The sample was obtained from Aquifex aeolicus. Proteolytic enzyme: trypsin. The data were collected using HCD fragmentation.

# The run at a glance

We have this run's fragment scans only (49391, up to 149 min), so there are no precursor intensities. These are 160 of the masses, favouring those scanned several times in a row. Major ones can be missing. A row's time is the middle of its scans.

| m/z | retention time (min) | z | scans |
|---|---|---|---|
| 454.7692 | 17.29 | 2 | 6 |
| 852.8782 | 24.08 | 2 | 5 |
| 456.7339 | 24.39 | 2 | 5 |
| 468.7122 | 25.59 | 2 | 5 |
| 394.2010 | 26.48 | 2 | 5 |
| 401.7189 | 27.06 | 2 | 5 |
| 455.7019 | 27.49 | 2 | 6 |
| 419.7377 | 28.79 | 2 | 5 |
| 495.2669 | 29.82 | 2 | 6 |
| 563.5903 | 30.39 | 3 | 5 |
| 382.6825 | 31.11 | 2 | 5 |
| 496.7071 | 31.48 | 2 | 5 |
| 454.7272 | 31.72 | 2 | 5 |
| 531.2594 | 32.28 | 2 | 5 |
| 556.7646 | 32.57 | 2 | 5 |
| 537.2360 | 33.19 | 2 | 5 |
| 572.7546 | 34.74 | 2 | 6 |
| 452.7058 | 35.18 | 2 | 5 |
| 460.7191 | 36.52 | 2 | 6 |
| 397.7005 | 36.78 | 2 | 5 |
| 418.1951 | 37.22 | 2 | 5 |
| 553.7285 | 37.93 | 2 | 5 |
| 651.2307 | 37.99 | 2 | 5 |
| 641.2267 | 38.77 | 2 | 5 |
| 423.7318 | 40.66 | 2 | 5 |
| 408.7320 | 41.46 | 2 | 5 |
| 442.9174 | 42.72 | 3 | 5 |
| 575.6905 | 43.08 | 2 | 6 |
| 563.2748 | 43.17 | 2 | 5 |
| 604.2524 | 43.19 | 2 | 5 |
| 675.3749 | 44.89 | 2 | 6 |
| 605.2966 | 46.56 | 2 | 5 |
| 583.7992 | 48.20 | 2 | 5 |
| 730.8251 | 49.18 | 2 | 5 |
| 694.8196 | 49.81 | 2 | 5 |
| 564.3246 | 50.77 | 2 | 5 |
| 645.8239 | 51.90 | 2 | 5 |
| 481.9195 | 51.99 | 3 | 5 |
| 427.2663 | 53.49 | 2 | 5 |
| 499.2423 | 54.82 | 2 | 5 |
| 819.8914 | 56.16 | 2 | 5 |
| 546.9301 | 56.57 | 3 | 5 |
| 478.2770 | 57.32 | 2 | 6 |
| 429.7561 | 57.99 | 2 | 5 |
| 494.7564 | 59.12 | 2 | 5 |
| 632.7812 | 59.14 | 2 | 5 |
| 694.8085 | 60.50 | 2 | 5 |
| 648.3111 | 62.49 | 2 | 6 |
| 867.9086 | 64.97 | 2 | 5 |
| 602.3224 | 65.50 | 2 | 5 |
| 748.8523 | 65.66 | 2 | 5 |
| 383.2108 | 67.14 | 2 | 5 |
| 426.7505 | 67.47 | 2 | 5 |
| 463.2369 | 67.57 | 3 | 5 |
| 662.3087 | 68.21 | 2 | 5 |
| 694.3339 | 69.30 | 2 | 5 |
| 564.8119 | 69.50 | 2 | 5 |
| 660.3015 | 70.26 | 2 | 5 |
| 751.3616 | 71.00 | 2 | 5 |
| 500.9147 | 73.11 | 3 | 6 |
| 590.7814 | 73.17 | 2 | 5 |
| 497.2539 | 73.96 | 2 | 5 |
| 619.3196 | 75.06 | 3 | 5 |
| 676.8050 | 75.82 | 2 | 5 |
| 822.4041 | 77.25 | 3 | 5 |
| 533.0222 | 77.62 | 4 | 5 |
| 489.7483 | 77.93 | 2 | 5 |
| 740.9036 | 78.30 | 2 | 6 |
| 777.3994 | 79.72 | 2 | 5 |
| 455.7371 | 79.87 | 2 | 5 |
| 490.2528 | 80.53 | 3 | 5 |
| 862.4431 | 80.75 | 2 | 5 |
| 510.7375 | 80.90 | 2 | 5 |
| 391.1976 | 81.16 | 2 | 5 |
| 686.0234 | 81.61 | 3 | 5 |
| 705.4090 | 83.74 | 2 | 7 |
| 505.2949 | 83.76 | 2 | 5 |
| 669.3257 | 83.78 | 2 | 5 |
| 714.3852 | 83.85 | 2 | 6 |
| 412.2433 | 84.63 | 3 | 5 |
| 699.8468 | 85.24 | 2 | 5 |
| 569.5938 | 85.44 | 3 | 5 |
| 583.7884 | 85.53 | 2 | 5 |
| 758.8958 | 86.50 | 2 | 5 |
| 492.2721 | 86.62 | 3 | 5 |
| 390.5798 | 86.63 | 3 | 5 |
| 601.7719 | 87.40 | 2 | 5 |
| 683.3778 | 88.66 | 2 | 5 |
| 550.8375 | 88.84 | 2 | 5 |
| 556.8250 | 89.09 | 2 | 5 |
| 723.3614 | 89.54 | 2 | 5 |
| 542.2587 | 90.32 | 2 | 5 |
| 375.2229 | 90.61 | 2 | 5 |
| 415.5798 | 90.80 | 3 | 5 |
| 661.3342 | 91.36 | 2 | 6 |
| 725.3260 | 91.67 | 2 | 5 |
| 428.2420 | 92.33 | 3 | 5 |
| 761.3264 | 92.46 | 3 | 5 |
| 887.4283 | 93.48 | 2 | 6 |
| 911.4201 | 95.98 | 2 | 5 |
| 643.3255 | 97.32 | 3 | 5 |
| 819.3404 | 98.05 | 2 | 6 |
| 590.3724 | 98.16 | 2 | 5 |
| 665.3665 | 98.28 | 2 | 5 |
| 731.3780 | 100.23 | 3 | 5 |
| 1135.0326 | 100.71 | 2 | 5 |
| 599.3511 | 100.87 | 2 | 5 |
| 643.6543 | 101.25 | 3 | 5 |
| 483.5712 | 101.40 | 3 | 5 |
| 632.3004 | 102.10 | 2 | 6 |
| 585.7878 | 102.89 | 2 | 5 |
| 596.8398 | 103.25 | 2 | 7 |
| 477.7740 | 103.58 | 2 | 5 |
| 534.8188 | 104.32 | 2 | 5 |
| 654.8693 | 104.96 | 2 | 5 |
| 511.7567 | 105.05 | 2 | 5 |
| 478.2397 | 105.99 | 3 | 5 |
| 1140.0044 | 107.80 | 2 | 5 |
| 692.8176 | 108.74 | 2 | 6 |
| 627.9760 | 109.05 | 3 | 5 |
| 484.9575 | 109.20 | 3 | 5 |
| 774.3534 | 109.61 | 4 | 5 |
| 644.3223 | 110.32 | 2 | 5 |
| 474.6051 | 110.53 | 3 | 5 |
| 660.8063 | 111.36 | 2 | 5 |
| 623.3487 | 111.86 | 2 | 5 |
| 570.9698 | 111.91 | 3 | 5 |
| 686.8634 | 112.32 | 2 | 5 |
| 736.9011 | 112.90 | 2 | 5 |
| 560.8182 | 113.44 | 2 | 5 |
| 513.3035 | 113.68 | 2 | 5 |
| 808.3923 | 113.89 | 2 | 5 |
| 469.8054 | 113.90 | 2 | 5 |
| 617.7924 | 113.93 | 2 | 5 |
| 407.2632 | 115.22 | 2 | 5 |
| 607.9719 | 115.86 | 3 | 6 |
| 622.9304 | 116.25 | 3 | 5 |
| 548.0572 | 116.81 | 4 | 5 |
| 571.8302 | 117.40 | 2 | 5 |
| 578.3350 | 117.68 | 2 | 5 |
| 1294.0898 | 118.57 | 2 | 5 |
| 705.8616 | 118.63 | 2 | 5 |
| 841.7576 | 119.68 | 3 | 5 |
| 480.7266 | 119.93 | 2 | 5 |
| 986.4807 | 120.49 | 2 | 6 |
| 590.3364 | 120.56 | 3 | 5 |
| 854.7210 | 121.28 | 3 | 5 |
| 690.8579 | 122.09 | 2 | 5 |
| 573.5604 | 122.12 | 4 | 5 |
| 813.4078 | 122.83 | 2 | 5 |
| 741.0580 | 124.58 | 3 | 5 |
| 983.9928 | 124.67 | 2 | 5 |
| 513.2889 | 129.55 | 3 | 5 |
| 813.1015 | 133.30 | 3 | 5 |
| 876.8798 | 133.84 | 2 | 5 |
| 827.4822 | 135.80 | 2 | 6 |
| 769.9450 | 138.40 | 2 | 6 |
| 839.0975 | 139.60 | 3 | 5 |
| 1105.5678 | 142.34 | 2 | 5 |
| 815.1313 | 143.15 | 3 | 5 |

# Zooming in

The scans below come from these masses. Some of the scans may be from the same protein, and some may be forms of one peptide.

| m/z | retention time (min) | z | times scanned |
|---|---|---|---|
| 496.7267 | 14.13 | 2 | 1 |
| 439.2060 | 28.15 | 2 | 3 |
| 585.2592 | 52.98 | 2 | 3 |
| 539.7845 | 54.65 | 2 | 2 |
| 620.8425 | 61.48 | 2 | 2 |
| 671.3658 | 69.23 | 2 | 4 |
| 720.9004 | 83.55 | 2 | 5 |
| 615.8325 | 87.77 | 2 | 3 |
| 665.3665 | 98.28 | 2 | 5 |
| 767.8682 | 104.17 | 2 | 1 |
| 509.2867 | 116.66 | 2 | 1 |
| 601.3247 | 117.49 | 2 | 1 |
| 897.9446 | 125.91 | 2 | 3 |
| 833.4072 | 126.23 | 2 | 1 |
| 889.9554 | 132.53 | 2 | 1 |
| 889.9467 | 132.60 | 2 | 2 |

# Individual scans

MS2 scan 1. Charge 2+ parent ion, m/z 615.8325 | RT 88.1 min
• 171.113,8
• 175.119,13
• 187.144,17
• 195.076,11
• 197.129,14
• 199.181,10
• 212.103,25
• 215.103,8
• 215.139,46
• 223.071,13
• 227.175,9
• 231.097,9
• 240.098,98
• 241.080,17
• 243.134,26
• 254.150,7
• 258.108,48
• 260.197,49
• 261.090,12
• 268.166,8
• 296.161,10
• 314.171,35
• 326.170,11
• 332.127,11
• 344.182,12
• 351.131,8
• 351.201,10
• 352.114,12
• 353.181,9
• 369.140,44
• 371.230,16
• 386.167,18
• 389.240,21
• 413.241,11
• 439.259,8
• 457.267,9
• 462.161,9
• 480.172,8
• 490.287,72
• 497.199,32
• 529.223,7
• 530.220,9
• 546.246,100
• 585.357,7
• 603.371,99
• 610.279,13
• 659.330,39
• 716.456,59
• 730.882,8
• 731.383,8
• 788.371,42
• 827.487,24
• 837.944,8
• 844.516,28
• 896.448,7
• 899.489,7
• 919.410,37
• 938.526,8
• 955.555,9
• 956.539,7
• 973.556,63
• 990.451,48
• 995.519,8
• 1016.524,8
Explained peaks:
* 603.371 = y5
* 240.098 = b2-H2O
* 490.287 = y4
* 973.556 = y8
* 716.456 = y6
* 260.197 = y2
* 258.108 = b2
* 215.139 = LT internal
* 369.140 = b3-H2O
* 497.199 = b4-H2O
* 844.516 = y7
* 243.134 = EL internal
* 827.487 = y7-NH3
* 389.240 = y3
* 386.167 = QEQ internal
* 241.080 = b2-NH3
* 187.144 = LT-CO internal
* 371.230 = y3-H2O
* 197.129 = LT-H2O internal
* 610.279 = b5-H2O
* 344.182 = LTE internal
* 326.170 = LTE-H2O internal
* 199.181 = IL-CO internal
* 227.175 = IL internal
* 955.555 = y8-H2O
* 457.267 = ILTE internal
* 231.097 = TE internal
* 956.539 = y8-NH3
* 585.357 = y5-H2O
Peptide: EQEQILTELK, high, 99%
From: Small ribosomal subunit protein bS21 (rpsU, O67028)

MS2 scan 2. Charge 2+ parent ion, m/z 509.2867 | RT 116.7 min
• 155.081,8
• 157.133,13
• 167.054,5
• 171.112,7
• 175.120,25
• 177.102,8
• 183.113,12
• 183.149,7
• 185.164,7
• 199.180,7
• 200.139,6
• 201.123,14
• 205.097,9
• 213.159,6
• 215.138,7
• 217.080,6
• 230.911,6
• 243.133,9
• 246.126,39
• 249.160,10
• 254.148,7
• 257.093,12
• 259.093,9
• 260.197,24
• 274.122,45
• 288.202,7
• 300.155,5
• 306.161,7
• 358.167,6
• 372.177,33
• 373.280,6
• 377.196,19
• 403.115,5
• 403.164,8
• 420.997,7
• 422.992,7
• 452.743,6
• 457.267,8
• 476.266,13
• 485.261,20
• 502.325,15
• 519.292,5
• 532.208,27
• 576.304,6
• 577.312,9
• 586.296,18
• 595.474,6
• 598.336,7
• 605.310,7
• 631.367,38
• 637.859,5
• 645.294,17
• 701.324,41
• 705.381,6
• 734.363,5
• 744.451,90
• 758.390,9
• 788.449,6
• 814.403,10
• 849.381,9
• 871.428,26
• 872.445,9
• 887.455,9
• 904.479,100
Explained peaks:
* 904.479 = y7
* 744.451 = y6
* 274.122 = b2
* 246.126 = a2
* 631.367 = y5
* 372.177 = IEE internal
* 532.208 = C(cam)IEE internal
* 260.197 = y2
* 485.261 = IEEI internal
* 645.294 = b5
* 502.325 = y4
* 243.133 = IE internal
* 259.093 = EE internal
* 887.455 = y7-NH3
* 403.164 = C(cam)IE internal
* 215.138 = IE-CO internal
* 452.743 = y7²⁺
* 373.280 = y3
Peptide: IC(cam)IEEILK, high, 99%
From: Glycerol-3-phosphate cytidyltransferase (tagD2, O67380)

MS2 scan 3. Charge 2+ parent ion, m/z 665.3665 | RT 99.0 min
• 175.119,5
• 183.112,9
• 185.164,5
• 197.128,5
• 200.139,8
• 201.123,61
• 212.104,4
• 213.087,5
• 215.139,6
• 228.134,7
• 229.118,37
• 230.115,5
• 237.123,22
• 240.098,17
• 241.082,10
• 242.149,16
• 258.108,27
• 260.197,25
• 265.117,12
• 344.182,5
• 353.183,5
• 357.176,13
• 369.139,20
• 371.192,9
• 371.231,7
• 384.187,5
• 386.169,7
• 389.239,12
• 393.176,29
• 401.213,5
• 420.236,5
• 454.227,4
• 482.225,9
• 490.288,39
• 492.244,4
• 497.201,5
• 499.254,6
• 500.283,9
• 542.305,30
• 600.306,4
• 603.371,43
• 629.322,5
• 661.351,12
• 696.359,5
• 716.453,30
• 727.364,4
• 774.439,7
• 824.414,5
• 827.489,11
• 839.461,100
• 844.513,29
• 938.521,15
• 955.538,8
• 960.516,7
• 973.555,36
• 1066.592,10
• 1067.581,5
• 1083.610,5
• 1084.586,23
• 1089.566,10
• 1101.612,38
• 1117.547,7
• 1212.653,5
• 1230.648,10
Against scan 1, this peptide measures about 99.07 Da heavier. Shared peaks include scan 1's y2, y3, y4, y5, y6, y7 and y8. Moved by the same mass: scan 1's b2 to 357.176 (b3 here).
Explained peaks:
* 201.123 = a2
* 603.371 = y5
* 490.288 = y4
* 1101.612 = y9
* 229.118 = b2
* 973.555 = y8
* 716.453 = y6
* 542.305 = y9-H2O²⁺
* 844.513 = y7
* 258.108 = EQ internal
* 260.197 = y2
* 1084.586 = y9-NH3
* 240.098 = EQ-H2O internal
* 242.149 = QI internal
* 357.176 = b3
* 389.239 = y3
* 827.489 = y7-NH3
* 1230.648 = y10
* 371.192 = EQI internal
* 955.538 = y8-H2O
* 386.169 = QEQ internal
* 371.231 = y3-H2O
* 499.254 = QEQI internal
* 215.139 = LT internal
* 1212.653 = y10-H2O
* 197.128 = LT-H2O internal
* 1083.610 = y9-H2O
* 230.115 = EQ-CO internal
* 344.182 = LTE internal
* 353.183 = EQI-H2O internal
* 727.364 = b6
Peptide: VEQEQILTELK, high, 99%
From: Small ribosomal subunit protein bS21 (rpsU, O67028)

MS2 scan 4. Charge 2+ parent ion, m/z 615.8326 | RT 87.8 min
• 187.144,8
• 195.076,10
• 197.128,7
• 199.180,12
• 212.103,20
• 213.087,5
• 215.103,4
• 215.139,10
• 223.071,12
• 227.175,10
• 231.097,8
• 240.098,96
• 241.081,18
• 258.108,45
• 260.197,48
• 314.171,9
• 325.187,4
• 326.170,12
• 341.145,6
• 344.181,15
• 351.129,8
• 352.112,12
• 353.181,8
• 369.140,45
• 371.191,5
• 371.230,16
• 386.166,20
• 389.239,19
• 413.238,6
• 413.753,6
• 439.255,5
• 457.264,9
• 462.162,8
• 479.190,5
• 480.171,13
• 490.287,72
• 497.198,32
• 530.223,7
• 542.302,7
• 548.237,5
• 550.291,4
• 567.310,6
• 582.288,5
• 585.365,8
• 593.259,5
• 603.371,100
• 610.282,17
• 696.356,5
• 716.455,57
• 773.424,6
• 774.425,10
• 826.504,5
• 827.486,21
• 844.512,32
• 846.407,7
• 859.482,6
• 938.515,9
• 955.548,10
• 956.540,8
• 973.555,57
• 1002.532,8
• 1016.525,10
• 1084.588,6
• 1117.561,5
The same precursor as scan 1 and at about the same time. The peaks in common include scan 1's b2, y2, y3, y4, y5, y6, y7 and y8.
Explained peaks:
* 603.371 = y5
* 240.098 = b2-H2O
* 490.287 = y4
* 973.555 = y8
* 716.455 = y6
* 260.197 = y2
* 258.108 = b2
* 369.140 = b3-H2O
* 844.512 = y7
* 497.198 = b4-H2O
* 827.486 = y7-NH3
* 386.166 = QEQ internal
* 389.239 = y3
* 241.081 = b2-NH3
* 610.282 = b5-H2O
* 371.230 = y3-H2O
* 344.181 = LTE internal
* 199.180 = IL-CO internal
* 326.170 = LTE-H2O internal
* 227.175 = IL internal
* 215.139 = LT internal
* 955.548 = y8-H2O
* 457.264 = ILTE internal
* 585.365 = y5-H2O
* 231.097 = TE internal
* 187.144 = LT-CO internal
* 353.181 = EQI-H2O internal
* 542.302 = y9-H2O²⁺
* 197.128 = LT-H2O internal
* 1084.588 = y9-NH3
* 413.753 = y7-H2O²⁺
* 826.504 = y7-H2O
* 213.087 = TE-H2O internal
* 371.191 = EQI internal
Peptide: EQEQILTELK, high, 99%
From: Small ribosomal subunit protein bS21 (rpsU, O67028)

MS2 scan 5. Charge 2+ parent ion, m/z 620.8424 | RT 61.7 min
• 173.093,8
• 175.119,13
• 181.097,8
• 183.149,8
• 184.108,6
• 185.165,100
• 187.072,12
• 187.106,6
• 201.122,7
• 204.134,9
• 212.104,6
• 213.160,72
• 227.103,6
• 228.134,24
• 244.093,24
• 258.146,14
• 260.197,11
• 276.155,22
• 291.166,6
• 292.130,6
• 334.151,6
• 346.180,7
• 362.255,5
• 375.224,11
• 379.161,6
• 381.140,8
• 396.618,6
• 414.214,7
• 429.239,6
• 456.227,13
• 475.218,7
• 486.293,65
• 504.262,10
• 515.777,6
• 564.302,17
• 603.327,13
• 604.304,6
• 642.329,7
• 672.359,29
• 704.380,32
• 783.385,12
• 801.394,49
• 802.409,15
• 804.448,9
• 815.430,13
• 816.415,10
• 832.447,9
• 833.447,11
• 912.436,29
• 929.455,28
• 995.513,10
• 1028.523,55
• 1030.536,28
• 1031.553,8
Explained peaks:
* 185.165 = a2
* 213.160 = b2
* 486.293 = y4
* 1028.523 = y9
* 801.394 = y7
* 912.436 = y8-NH3
* 672.359 = y6
* 929.455 = y8
* 228.134 = VQ internal
* 276.155 = y2
* 258.146 = y2-H2O
* 456.227 = y8-H2O²⁺
* 783.385 = y7-H2O
* 187.072 = EG internal
* 227.103 = EP internal
Peptide: VIVQEGEPIEK, high, 99%
From: Small ribosomal subunit protein bS21 (rpsU, O67028)

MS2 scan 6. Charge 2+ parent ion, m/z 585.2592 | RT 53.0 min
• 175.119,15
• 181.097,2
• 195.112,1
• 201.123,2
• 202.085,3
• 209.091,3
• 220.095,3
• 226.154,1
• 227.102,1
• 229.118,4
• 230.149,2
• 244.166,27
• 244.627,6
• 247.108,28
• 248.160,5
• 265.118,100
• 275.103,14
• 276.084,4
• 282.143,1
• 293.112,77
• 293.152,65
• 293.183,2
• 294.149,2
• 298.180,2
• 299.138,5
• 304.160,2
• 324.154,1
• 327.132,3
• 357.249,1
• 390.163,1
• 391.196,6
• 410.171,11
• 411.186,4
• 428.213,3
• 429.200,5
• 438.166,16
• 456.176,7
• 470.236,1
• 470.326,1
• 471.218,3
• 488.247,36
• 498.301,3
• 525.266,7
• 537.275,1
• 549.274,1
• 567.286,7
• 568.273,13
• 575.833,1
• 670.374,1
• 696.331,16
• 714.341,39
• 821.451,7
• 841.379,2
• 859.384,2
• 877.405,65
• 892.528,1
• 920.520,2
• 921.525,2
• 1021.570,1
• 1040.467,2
Explained peaks:
* 265.118 = a2
* 293.112 = b2
* 293.152 = y5²⁺
* 877.405 = y7
* 714.341 = y6
* 488.247 = y4
* 438.166 = b3-H2O
* 696.331 = y6-H2O
* 175.119 = y1
* 275.103 = b2-H2O
* 568.273 = y5-NH3
* 456.176 = b3
* 567.286 = y5-H2O
* 391.196 = y3
* 244.627 = y4²⁺
* 299.138 = YY-CO internal
* 411.186 = EPPS internal
* 209.091 = EP-H2O internal
* 327.132 = YY internal
* 471.218 = y4-NH3
* 1040.467 = y8
* 304.160 = y2
* 470.236 = y4-H2O
* 227.102 = EP internal
* 390.163 = YEP internal
* 282.143 = PPS internal
* 324.154 = EPP internal
* 195.112 = PP internal
Peptide: EYYEPPSER, high, 99%
From: Small ribosomal subunit protein bS21 (rpsU, O67028)
Probable co-eluting peptide: REVLPPEVTK [z=2] - y2 248.160, b4 498.301, y6 670.374, b7 821.451, b8 920.520, b9 1021.570

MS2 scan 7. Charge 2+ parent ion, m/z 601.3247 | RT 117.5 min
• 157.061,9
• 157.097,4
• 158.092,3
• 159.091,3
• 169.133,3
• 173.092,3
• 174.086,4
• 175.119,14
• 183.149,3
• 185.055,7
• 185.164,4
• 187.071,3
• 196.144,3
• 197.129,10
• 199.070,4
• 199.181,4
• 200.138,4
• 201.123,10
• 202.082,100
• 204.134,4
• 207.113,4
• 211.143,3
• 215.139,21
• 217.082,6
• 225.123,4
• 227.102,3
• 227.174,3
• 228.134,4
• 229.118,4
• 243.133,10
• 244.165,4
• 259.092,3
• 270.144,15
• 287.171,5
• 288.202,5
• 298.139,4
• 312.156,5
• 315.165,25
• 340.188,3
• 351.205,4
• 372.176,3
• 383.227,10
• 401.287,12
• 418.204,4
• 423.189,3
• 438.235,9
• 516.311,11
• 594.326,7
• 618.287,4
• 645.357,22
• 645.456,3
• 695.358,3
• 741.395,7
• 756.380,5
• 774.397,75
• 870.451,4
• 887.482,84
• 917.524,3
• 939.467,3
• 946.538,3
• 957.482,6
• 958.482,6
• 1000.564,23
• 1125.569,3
Explained peaks:
* 202.082 = b2
* 887.482 = y7
* 774.397 = y6
* 315.165 = b3
* 1000.564 = y8
* 645.357 = y5
* 215.139 = LE-CO internal
* 175.119 = y1
* 401.287 = y3
* 516.311 = y4
* 201.123 = DI-CO internal
* 243.133 = LE internal
* 185.055 = b2-NH3
* 287.171 = a3
* 756.380 = y6-H2O
* 288.202 = y2
* 298.139 = b3-NH3
* 199.181 = IL-CO internal
* 228.134 = NI internal
* 225.123 = LE-H2O internal
* 200.138 = NI-CO internal
* 174.086 = a2
* 229.118 = DI internal
* 870.451 = y7-NH3
* 227.174 = IL internal
* 158.092 = y1-NH3
* 372.176 = LEE internal
* 259.092 = EE internal
Peptide: SNILEEDILR, high, 99%
From: Glycerol-3-phosphate cytidyltransferase (tagD2, O67380)

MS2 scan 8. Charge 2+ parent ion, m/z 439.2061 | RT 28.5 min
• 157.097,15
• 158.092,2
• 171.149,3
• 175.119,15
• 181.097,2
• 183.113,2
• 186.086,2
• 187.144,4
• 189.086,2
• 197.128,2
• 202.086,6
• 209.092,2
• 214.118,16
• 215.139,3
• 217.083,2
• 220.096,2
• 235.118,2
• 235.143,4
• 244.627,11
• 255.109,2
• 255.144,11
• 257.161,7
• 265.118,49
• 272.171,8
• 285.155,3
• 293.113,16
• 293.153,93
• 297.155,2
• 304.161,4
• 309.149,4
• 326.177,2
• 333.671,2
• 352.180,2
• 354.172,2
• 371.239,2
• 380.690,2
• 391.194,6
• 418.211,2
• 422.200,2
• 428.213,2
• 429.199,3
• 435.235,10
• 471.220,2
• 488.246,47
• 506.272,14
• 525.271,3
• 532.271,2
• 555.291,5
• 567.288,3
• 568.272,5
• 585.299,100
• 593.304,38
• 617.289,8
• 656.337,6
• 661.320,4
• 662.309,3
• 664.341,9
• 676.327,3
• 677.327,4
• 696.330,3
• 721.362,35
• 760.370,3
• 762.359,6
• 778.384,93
Against scan 6, the neutral mass is about 292.11 Da lighter. The peaks in common include that scan's y1, y2, y3, y4, y4²⁺ and y5²⁺. Moved by the same mass: scan 6's y7 to 585.299 (y5 here).
Explained peaks:
* 585.299 = y5
* 293.153 = y5²⁺
* 265.118 = a2
* 488.246 = y4
* 293.113 = b2
* 175.119 = y1
* 244.627 = y4²⁺
* 391.194 = y3
* 568.272 = y5-NH3
* 304.161 = y2
* 567.288 = y5-H2O
* 696.330 = y6-H2O
* 471.220 = y4-NH3
* 189.086 = SE-CO internal
* 158.092 = y1-NH3
* 217.083 = SE internal
Peptide: YEPPSER, high, 99%
From: Small ribosomal subunit protein bS21 (rpsU, O67028)

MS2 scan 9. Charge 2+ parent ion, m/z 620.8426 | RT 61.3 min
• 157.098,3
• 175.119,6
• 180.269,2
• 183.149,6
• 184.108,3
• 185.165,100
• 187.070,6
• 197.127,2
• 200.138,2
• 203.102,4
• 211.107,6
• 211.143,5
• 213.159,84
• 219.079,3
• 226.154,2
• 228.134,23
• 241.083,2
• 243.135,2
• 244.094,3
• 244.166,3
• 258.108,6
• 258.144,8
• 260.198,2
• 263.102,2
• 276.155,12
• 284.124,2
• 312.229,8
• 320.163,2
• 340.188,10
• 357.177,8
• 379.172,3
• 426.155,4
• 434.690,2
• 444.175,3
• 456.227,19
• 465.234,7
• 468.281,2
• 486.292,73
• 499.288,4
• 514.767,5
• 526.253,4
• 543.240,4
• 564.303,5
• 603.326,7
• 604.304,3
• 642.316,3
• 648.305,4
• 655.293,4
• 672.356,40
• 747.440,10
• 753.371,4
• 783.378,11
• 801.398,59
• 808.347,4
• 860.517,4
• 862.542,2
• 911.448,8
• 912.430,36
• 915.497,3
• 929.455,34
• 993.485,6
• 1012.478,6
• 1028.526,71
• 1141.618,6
Same precursor as scan 5 and at about the same time. Shared peaks include that scan's b2, y2, y4, y6, y7, y8 and y9.
Explained peaks:
* 185.165 = a2
* 213.159 = b2
* 486.292 = y4
* 1028.526 = y9
* 801.398 = y7
* 672.356 = y6
* 912.430 = y8-NH3
* 929.455 = y8
* 228.134 = VQ internal
* 456.227 = y8-H2O²⁺
* 276.155 = y2
* 340.188 = EPI internal
* 911.448 = y8-H2O
* 258.144 = y2-H2O
* 312.229 = b3
* 357.177 = VQE internal
* 465.234 = y8²⁺
* 1141.618 = y10
* 183.149 = PI-CO internal
* 258.108 = QE internal
* 187.070 = EG internal
* 514.767 = y9²⁺
* 211.143 = PI internal
* 444.175 = QEGE internal
* 200.138 = VQ-CO internal
* 243.135 = IE internal
* 468.281 = y4-H2O
* 284.124 = GEP internal
Peptide: VIVQEGEPIEK, high, 99%
From: Small ribosomal subunit protein bS21 (rpsU, O67028)

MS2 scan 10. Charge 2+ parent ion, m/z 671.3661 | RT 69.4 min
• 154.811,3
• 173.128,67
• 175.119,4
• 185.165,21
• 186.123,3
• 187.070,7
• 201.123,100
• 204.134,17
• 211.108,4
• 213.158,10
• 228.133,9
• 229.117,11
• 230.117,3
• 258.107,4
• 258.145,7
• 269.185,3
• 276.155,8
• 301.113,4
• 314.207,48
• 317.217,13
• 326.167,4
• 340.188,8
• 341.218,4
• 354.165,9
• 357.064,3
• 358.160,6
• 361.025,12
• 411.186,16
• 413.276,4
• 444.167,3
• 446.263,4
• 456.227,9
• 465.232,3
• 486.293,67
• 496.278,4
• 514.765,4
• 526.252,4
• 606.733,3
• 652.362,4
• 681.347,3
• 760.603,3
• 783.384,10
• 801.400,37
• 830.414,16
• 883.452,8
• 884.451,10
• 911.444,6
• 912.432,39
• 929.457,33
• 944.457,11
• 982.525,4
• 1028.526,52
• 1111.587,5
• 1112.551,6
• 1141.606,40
Against scan 9, this peptide measures about 101.05 Da heavier. The peaks in common include that scan's y2, y4, y7, y8, y8²⁺, y9, y9²⁺ and y10. Moved by the same mass: scan 9's b2 to 314.207 (b3 here), b3 to 413.276 (b4 here).
Explained peaks:
* 201.123 = b2
* 173.128 = a2
* 486.293 = y4
* 1028.526 = y9
* 314.207 = b3
* 1141.606 = y10
* 912.432 = y8-NH3
* 801.400 = y7
* 929.457 = y8
* 185.165 = VI-CO internal
* 783.384 = y7-H2O
* 213.158 = VI internal
* 228.133 = VQ internal
* 456.227 = y8-H2O²⁺
* 276.155 = y2
* 340.188 = EPI internal
* 258.145 = y2-H2O
* 187.070 = EG internal
* 911.444 = y8-H2O
* 258.107 = QE internal
* 514.765 = y9²⁺
* 341.218 = IVQ internal
* 413.276 = b4
* 652.362 = b6-H2O
* 465.232 = y8²⁺
Peptide: TVIVQEGEPIEK, high, 99%
From: Small ribosomal subunit protein bS21 (rpsU, O67028)

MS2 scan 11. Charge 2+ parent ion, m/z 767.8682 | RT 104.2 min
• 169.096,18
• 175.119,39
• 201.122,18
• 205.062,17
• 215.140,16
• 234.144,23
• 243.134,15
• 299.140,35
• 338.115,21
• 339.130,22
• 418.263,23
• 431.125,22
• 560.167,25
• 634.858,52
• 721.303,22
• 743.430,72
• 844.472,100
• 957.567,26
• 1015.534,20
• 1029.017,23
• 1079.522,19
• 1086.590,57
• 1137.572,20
Explained peaks:
* 844.472 = y8
* 743.430 = y7
* 1086.590 = y10
* 957.567 = y9
* 560.167 = b5-H2O
* 234.144 = y2
* 418.263 = y4
* 431.125 = b4-H2O
* 205.062 = GM(ox) internal
* 215.140 = IT internal
* 243.134 = EI internal
Peptide: EDGM(ox)EITPEVLASK, fairly high, 90%
From: Large ribosomal subunit protein uL15 (rplO, O67561)

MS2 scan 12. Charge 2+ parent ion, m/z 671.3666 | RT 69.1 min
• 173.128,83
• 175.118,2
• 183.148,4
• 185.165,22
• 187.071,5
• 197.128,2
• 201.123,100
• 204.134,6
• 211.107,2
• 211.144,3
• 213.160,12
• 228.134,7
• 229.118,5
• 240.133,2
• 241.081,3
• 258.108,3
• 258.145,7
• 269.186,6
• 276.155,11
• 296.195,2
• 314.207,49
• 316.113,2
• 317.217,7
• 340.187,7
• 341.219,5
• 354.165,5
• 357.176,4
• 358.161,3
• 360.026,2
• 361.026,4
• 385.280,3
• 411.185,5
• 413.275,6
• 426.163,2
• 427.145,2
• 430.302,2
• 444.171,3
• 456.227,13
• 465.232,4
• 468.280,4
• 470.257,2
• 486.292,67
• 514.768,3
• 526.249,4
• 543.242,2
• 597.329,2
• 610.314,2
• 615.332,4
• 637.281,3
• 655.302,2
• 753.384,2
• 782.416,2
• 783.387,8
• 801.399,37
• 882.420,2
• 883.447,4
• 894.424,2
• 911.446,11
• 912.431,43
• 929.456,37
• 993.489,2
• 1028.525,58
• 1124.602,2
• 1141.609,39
The same precursor as scan 10 and at about the same time. Recurring here: scan 10's y2, y4, y7, y8, y8²⁺, y9, y9²⁺ and y10.
Explained peaks:
* 201.123 = b2
* 173.128 = a2
* 486.292 = y4
* 1028.525 = y9
* 314.207 = b3
* 912.431 = y8-NH3
* 1141.609 = y10
* 801.399 = y7
* 929.456 = y8
* 185.165 = VI-CO internal
* 456.227 = y8-H2O²⁺
* 213.160 = VI internal
* 276.155 = y2
* 911.446 = y8-H2O
* 783.387 = y7-H2O
* 228.134 = VQ internal
* 258.145 = y2-H2O
* 340.187 = EPI internal
* 413.275 = b4
* 187.071 = EG internal
* 341.219 = IVQ internal
* 615.332 = y5
* 357.176 = VQE internal
* 183.148 = PI-CO internal
* 468.280 = y4-H2O
* 465.232 = y8²⁺
* 211.144 = PI internal
* 258.108 = QE internal
* 385.280 = a4
* 514.768 = y9²⁺
* 444.171 = QEGE internal
* 597.329 = y5-H2O
* 296.195 = b3-H2O
* 316.113 = EGE internal
* 470.257 = IVQE internal
Peptide: TVIVQEGEPIEK, high, 99%
From: Small ribosomal subunit protein bS21 (rpsU, O67028)

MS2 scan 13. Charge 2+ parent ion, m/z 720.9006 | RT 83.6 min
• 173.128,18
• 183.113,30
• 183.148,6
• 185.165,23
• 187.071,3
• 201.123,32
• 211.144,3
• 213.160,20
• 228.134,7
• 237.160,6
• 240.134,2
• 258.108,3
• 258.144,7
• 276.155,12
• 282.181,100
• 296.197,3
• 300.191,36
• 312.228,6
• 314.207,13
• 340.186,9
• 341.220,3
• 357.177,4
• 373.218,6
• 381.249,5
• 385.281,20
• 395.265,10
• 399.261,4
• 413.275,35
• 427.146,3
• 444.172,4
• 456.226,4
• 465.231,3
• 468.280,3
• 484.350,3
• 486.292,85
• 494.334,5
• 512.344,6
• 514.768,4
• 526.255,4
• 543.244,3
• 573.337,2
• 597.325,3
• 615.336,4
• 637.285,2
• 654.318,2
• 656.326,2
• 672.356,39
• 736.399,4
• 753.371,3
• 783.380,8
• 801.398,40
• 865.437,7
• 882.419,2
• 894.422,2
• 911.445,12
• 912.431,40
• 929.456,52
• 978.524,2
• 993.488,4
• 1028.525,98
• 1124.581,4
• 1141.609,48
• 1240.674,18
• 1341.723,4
Against scan 12, this peptide measures about 99.07 Da heavier. Recurring here: that scan's y4, y5, y7, y8, y8²⁺, y9, y9²⁺ and y10. Moved by the same mass: that scan's b2 to 300.191 (b3 here), b3 to 413.275 (b4 here), b4 to 512.344 (b5 here).
Explained peaks:
* 282.181 = b3-H2O
* 1028.525 = y9
* 486.292 = y4
* 929.456 = y8
* 1141.609 = y10
* 912.431 = y8-NH3
* 801.398 = y7
* 672.356 = y6
* 300.191 = b3
* 413.275 = b4
* 201.123 = b2
* 183.113 = b2-H2O
* 185.165 = VI-CO internal
* 385.281 = a4
* 213.160 = VI internal
* 173.128 = a2
* 1240.674 = y11
* 314.207 = TVI internal
* 276.155 = y2
* 911.445 = y8-H2O
* 395.265 = b4-H2O
* 340.186 = EPI internal
* 783.380 = y7-H2O
* 258.144 = y2-H2O
* 228.134 = VQ internal
* 312.228 = VIV internal
* 183.148 = PI-CO internal
* 512.344 = b5
* 494.334 = b5-H2O
* 615.336 = y5
* 1341.723 = y12
* 456.226 = y8-H2O²⁺
* 357.177 = VQE internal
* 514.768 = y9²⁺
* 1124.581 = y10-NH3
* 444.172 = QEGE internal
* 341.220 = IVQ internal
* 597.325 = y5-H2O
* 465.231 = y8²⁺
* 468.280 = y4-H2O
* 211.144 = PI internal
* 258.108 = QE internal
* 296.197 = TVI-H2O internal
* 484.350 = a5
* 187.071 = EG internal
Peptide: VTVIVQEGEPIEK, high, 99%
From: Small ribosomal subunit protein bS21 (rpsU, O67028)

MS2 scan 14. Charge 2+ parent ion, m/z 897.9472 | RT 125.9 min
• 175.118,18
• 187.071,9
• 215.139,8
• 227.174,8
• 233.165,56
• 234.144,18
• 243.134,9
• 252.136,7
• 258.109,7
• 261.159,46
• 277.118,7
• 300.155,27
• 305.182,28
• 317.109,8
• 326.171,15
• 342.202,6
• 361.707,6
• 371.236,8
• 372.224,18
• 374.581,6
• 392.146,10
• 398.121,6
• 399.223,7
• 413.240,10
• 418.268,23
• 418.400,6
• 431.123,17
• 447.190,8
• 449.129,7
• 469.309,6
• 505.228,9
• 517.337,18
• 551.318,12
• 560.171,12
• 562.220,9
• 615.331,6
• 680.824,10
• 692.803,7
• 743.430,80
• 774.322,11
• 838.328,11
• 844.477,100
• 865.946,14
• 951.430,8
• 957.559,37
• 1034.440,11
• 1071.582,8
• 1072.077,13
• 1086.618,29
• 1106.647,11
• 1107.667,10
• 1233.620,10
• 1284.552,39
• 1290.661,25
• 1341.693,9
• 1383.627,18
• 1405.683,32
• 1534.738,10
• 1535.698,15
Relative to scan 11, the neutral mass is about 260.16 Da heavier. The peaks in common include scan 11's y2, y4, y7, y8 and y9.
Explained peaks:
* 844.477 = y8
* 743.430 = y7
* 233.165 = a2
* 261.159 = b2
* 957.559 = y9
* 1405.683 = y13
* 1086.618 = y10
* 305.182 = y3
* 1290.661 = y12
* 418.268 = y4
* 517.337 = y5
* 234.144 = y2
* 326.171 = PEV internal
* 865.946 = prec-CH4SO²⁺
* 1034.440 = b9-H2O
* 838.328 = b7
* 392.146 = FED internal
* 413.240 = EVLA internal
* 1233.620 = y11
* 1534.738 = y14
* 243.134 = EI internal
* 1341.693 = y13-CH4SO
* 505.228 = b4
* 215.139 = IT internal
* 447.190 = GM(ox)EI internal
* 277.118 = FE internal
* 342.202 = EVL internal
Peptide: LFEDGM(ox)EITPEVLASK, high, 99%
From: Large ribosomal subunit protein uL15 (rplO, O67561)

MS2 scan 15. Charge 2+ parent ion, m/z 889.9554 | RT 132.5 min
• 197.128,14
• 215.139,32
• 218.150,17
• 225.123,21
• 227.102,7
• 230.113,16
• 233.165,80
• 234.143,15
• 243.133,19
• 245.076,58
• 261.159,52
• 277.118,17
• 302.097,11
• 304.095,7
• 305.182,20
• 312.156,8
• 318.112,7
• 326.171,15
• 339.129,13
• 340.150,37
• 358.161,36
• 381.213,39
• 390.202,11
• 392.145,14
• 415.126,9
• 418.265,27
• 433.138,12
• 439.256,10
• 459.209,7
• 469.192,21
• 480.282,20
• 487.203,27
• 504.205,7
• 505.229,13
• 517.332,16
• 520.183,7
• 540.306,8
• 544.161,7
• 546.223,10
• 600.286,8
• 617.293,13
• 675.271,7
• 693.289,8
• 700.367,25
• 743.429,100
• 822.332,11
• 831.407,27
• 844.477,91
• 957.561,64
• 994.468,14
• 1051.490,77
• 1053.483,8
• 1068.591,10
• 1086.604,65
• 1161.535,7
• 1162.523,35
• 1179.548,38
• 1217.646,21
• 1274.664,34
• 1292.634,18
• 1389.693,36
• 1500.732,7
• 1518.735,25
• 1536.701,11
Compared with scan 14, this peptide measures about 15.98 Da lighter. Shared peaks include scan 14's y2, y3, y4, y5, y7, y8, y9 and y10. Moved by the same mass: scan 14's b7 to 822.332, y11 to 1217.646, y12 to 1274.664, y13 to 1389.693, y14 to 1518.735.
Explained peaks:
* 743.429 = y7
* 844.477 = y8
* 233.165 = a2
* 1086.604 = y10
* 957.561 = y9
* 245.076 = ED internal
* 261.159 = b2
* 1389.693 = y13
* 1274.664 = y12
* 215.139 = IT internal
* 418.265 = y4
* 1518.735 = y14
* 225.123 = EI-H2O internal
* 1217.646 = y11
* 305.182 = y3
* 243.133 = EI internal
* 277.118 = FE internal
* 517.332 = y5
* 326.171 = PEV internal
* 234.143 = y2
* 197.128 = IT-H2O internal
* 392.145 = FED internal
* 505.229 = b4
* 433.138 = EDGM internal
* 302.097 = EDG internal
* 390.202 = b3
* 822.332 = b7
* 1068.591 = y10-H2O
* 439.256 = PEVL internal
* 693.289 = b6
* 304.095 = DGM internal
* 1500.732 = y14-H2O
* 227.102 = PE internal
* 318.112 = GME internal
Peptide: LFEDGMEITPEVLASK, fairly high, 90%
From: Large ribosomal subunit protein uL15 (rplO, O67561)

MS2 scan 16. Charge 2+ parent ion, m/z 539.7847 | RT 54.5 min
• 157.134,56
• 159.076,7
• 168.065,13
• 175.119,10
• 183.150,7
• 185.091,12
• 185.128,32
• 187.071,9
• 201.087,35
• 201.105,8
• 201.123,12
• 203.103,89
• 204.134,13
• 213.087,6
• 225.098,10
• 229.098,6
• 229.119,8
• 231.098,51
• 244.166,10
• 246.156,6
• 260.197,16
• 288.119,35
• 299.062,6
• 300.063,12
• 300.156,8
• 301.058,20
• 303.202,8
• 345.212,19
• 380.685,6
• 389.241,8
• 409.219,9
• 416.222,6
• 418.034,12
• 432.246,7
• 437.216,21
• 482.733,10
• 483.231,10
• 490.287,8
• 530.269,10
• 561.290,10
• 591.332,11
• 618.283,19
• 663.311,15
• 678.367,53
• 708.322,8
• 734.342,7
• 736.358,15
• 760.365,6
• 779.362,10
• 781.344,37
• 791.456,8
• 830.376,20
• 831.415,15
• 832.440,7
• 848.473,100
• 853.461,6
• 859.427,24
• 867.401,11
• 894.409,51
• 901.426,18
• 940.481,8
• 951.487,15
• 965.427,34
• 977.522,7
Explained peaks:
* 848.473 = y8
* 203.103 = a2
* 678.367 = y6
* 231.098 = b2
* 288.119 = b3
* 260.197 = y2
* 591.332 = y5
* 791.456 = y7
* 300.156 = EGI internal
* 490.287 = y4
* 389.241 = y3
* 977.522 = y9
* 213.087 = b2-H2O
Peptide: TEGISTTELK, high, 99%
From: Glycerol-3-phosphate cytidyltransferase (tagD2, O67380)

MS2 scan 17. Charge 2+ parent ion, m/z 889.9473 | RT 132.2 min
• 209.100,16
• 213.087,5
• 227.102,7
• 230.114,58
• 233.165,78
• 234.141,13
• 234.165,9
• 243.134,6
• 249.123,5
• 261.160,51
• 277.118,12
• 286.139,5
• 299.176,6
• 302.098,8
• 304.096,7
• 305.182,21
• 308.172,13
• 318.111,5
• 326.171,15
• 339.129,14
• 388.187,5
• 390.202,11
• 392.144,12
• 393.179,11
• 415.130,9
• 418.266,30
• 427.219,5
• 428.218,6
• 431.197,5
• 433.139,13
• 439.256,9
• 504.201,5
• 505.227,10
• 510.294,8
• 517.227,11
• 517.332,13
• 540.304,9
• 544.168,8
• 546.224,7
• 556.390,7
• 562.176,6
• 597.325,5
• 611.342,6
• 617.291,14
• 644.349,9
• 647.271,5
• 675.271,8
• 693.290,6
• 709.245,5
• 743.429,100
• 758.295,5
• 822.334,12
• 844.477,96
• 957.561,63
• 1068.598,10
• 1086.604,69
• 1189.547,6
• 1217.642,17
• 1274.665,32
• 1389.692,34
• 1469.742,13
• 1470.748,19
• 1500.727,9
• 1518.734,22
Same precursor as scan 15 and at about the same time. Recurring here: that scan's y7, y8, y9, y10, y11, y12, y13 and y14.
Explained peaks:
* 743.429 = y7
* 844.477 = y8
* 233.165 = a2
* 1086.604 = y10
* 957.561 = y9
* 261.160 = b2
* 1389.692 = y13
* 1274.665 = y12
* 418.266 = y4
* 1518.734 = y14
* 305.182 = y3
* 1217.642 = y11
* 326.171 = PEV internal
* 433.139 = EDGM internal
* 517.332 = y5
* 392.144 = FED internal
* 277.118 = FE internal
* 822.334 = b7
* 390.202 = b3
* 1068.598 = y10-H2O
* 505.227 = b4
* 439.256 = PEVL internal
* 1500.727 = y14-H2O
* 302.098 = EDG internal
* 510.294 = PEVLA internal
* 304.096 = DGM internal
* 227.102 = PE internal
* 693.290 = b6
* 243.134 = EI internal
* 427.219 = TPEV internal
* 318.111 = GME internal
* 597.325 = PEVLAS internal
* 249.123 = FE-CO internal
* 431.197 = GMEI internal
Peptide: LFEDGMEITPEVLASK, high, 99%
From: Large ribosomal subunit protein uL15 (rplO, O67561)

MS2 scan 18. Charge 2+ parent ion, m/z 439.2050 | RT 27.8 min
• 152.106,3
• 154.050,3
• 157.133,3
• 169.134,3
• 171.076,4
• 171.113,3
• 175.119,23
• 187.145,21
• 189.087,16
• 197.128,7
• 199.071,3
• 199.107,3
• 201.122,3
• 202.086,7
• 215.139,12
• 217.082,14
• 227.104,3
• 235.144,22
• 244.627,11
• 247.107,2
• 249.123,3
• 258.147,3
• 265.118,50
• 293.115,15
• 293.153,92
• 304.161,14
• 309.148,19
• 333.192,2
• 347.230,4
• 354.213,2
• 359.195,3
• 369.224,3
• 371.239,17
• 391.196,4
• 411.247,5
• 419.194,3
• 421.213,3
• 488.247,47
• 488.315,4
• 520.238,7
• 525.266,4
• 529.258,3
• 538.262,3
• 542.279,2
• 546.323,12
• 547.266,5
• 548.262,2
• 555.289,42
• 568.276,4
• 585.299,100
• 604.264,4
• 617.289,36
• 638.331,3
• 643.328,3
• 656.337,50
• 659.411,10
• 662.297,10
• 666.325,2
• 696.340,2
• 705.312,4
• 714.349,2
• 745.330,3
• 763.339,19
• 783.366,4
Same precursor as scan 8. The peaks in common include scan 8's b2, y1, y2, y3, y4, y4²⁺, y5 and y5²⁺.
Explained peaks:
* 585.299 = y5
* 293.153 = y5²⁺
* 265.118 = a2
* 488.247 = y4
* 175.119 = y1
* 189.087 = SE-CO internal
* 293.115 = b2
* 217.082 = SE internal
* 304.161 = y2
* 244.627 = y4²⁺
* 391.196 = y3
* 568.276 = y5-NH3
* 227.104 = EP internal
* 199.107 = EP-CO internal
* 199.071 = SE-H2O internal
* 714.349 = y6
* 696.340 = y6-H2O
Peptide: YEPPSER, high, 99%
From: Small ribosomal subunit protein bS21 (rpsU, O67028)

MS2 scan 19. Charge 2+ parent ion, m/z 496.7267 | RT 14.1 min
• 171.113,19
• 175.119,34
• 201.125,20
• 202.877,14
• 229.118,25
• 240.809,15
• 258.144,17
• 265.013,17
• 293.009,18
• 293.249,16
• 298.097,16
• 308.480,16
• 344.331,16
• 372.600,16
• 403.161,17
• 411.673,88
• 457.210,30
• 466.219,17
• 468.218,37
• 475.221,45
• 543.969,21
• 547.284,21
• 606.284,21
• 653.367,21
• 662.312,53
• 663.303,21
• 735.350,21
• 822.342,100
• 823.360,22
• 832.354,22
Explained peaks:
* 822.342 = y6
* 411.673 = y6²⁺
* 662.312 = y5
* 468.218 = y7²⁺
* 175.119 = y1
* 547.284 = y4
* 171.113 = b2
* 258.144 = EK internal
* 403.161 = y6-NH3²⁺
Peptide: GLC(cam)DEKDR, high, 99%
From: Large ribosomal subunit protein uL15 (rplO, O67561)

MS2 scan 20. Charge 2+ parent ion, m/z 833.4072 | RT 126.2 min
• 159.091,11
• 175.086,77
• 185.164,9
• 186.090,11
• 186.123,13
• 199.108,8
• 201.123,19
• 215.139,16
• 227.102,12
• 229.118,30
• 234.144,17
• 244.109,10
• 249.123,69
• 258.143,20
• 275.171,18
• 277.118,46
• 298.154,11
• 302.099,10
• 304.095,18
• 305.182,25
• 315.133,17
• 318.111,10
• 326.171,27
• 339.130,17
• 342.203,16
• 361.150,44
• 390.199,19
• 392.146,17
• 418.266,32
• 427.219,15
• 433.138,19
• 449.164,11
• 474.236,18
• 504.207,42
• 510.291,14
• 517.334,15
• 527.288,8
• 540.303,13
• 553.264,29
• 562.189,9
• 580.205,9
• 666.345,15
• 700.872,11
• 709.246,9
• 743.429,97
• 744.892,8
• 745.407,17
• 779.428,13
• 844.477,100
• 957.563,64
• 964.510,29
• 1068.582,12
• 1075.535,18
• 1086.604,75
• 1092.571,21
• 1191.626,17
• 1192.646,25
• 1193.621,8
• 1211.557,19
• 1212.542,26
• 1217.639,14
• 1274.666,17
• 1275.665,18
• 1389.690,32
Compared with scan 17, the neutral mass is about 113.08 Da lighter. Recurring here: scan 17's y5, y7, y8, y9, y10, y11, y12 and y13. Shifted by that mass: scan 17's b3 to 277.118 (b2 here), b4 to 392.146 (b3 here), b6 to 580.205 (b5 here), b7 to 709.246 (b6 here).
Explained peaks:
* 844.477 = y8
* 743.429 = y7
* 1086.604 = y10
* 249.123 = a2
* 957.563 = y9
* 277.118 = b2
* 1389.690 = y13
* 418.266 = y4
* 229.118 = EV internal
* 326.171 = PEV internal
* 305.182 = y3
* 201.123 = EV-CO internal
* 433.138 = EDGM internal
* 1275.665 = y12 iso1
* 304.095 = DGM internal
* 234.144 = y2
* 1274.666 = y12
* 392.146 = b3
* 342.203 = EVL internal
* 215.139 = IT internal
* 517.334 = y5
* 427.219 = TPEV internal
* 1217.639 = y11
* 510.291 = PEVLA internal
* 227.102 = PE internal
* 1068.582 = y10-H2O
* 449.164 = b4
* 302.099 = EDG internal
* 318.111 = GME internal
* 580.205 = b5
* 709.246 = b6
* 199.108 = TP internal
Peptide: FEDGMEITPEVLASK, high, 99%
From: Large ribosomal subunit protein uL15 (rplO, O67561)

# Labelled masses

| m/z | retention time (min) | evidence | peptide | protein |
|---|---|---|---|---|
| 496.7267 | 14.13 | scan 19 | GLC(cam)DEKDR | rplO |
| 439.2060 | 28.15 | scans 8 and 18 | YEPPSER | rpsU |
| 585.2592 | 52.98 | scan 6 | EYYEPPSER | rpsU |
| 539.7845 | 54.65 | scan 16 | TEGISTTELK | tagD2 |
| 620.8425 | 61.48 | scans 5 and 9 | VIVQEGEPIEK | rpsU |
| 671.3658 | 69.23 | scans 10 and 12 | TVIVQEGEPIEK | rpsU |
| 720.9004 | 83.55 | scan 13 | VTVIVQEGEPIEK | rpsU |
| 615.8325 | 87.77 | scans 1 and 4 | EQEQILTELK | rpsU |
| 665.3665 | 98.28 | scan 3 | VEQEQILTELK | rpsU |
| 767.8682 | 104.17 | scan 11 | EDGM(ox)EITPEVLASK | rplO |
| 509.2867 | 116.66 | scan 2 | IC(cam)IEEILK | tagD2 |
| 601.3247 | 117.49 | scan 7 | SNILEEDILR | tagD2 |
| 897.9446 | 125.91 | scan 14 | LFEDGM(ox)EITPEVLASK | rplO |
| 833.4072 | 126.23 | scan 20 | FEDGMEITPEVLASK | rplO |
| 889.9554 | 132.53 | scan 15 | LFEDGMEITPEVLASK | rplO |
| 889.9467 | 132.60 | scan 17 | LFEDGMEITPEVLASK | rplO |

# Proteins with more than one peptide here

- Scans 1, 3, 4, 5, 6, 8, 9, 10, 12, 13 and 18: 7 peptides of Small ribosomal subunit protein bS21 (rpsU, O67028). These scans cover residues 2-14, 23-33 and 36-44 of its 67 residues.
- Scans 2, 7 and 16: 3 peptides of Glycerol-3-phosphate cytidyltransferase (tagD2, O67380). These scans cover residues 118-127, 134-143 and 153-160 of its 168 residues.
- Scans 11, 14, 15, 17, 19 and 20: 4 peptides of Large ribosomal subunit protein uL15 (rplO, O67561). These scans cover residues 87-110 of its 149 residues.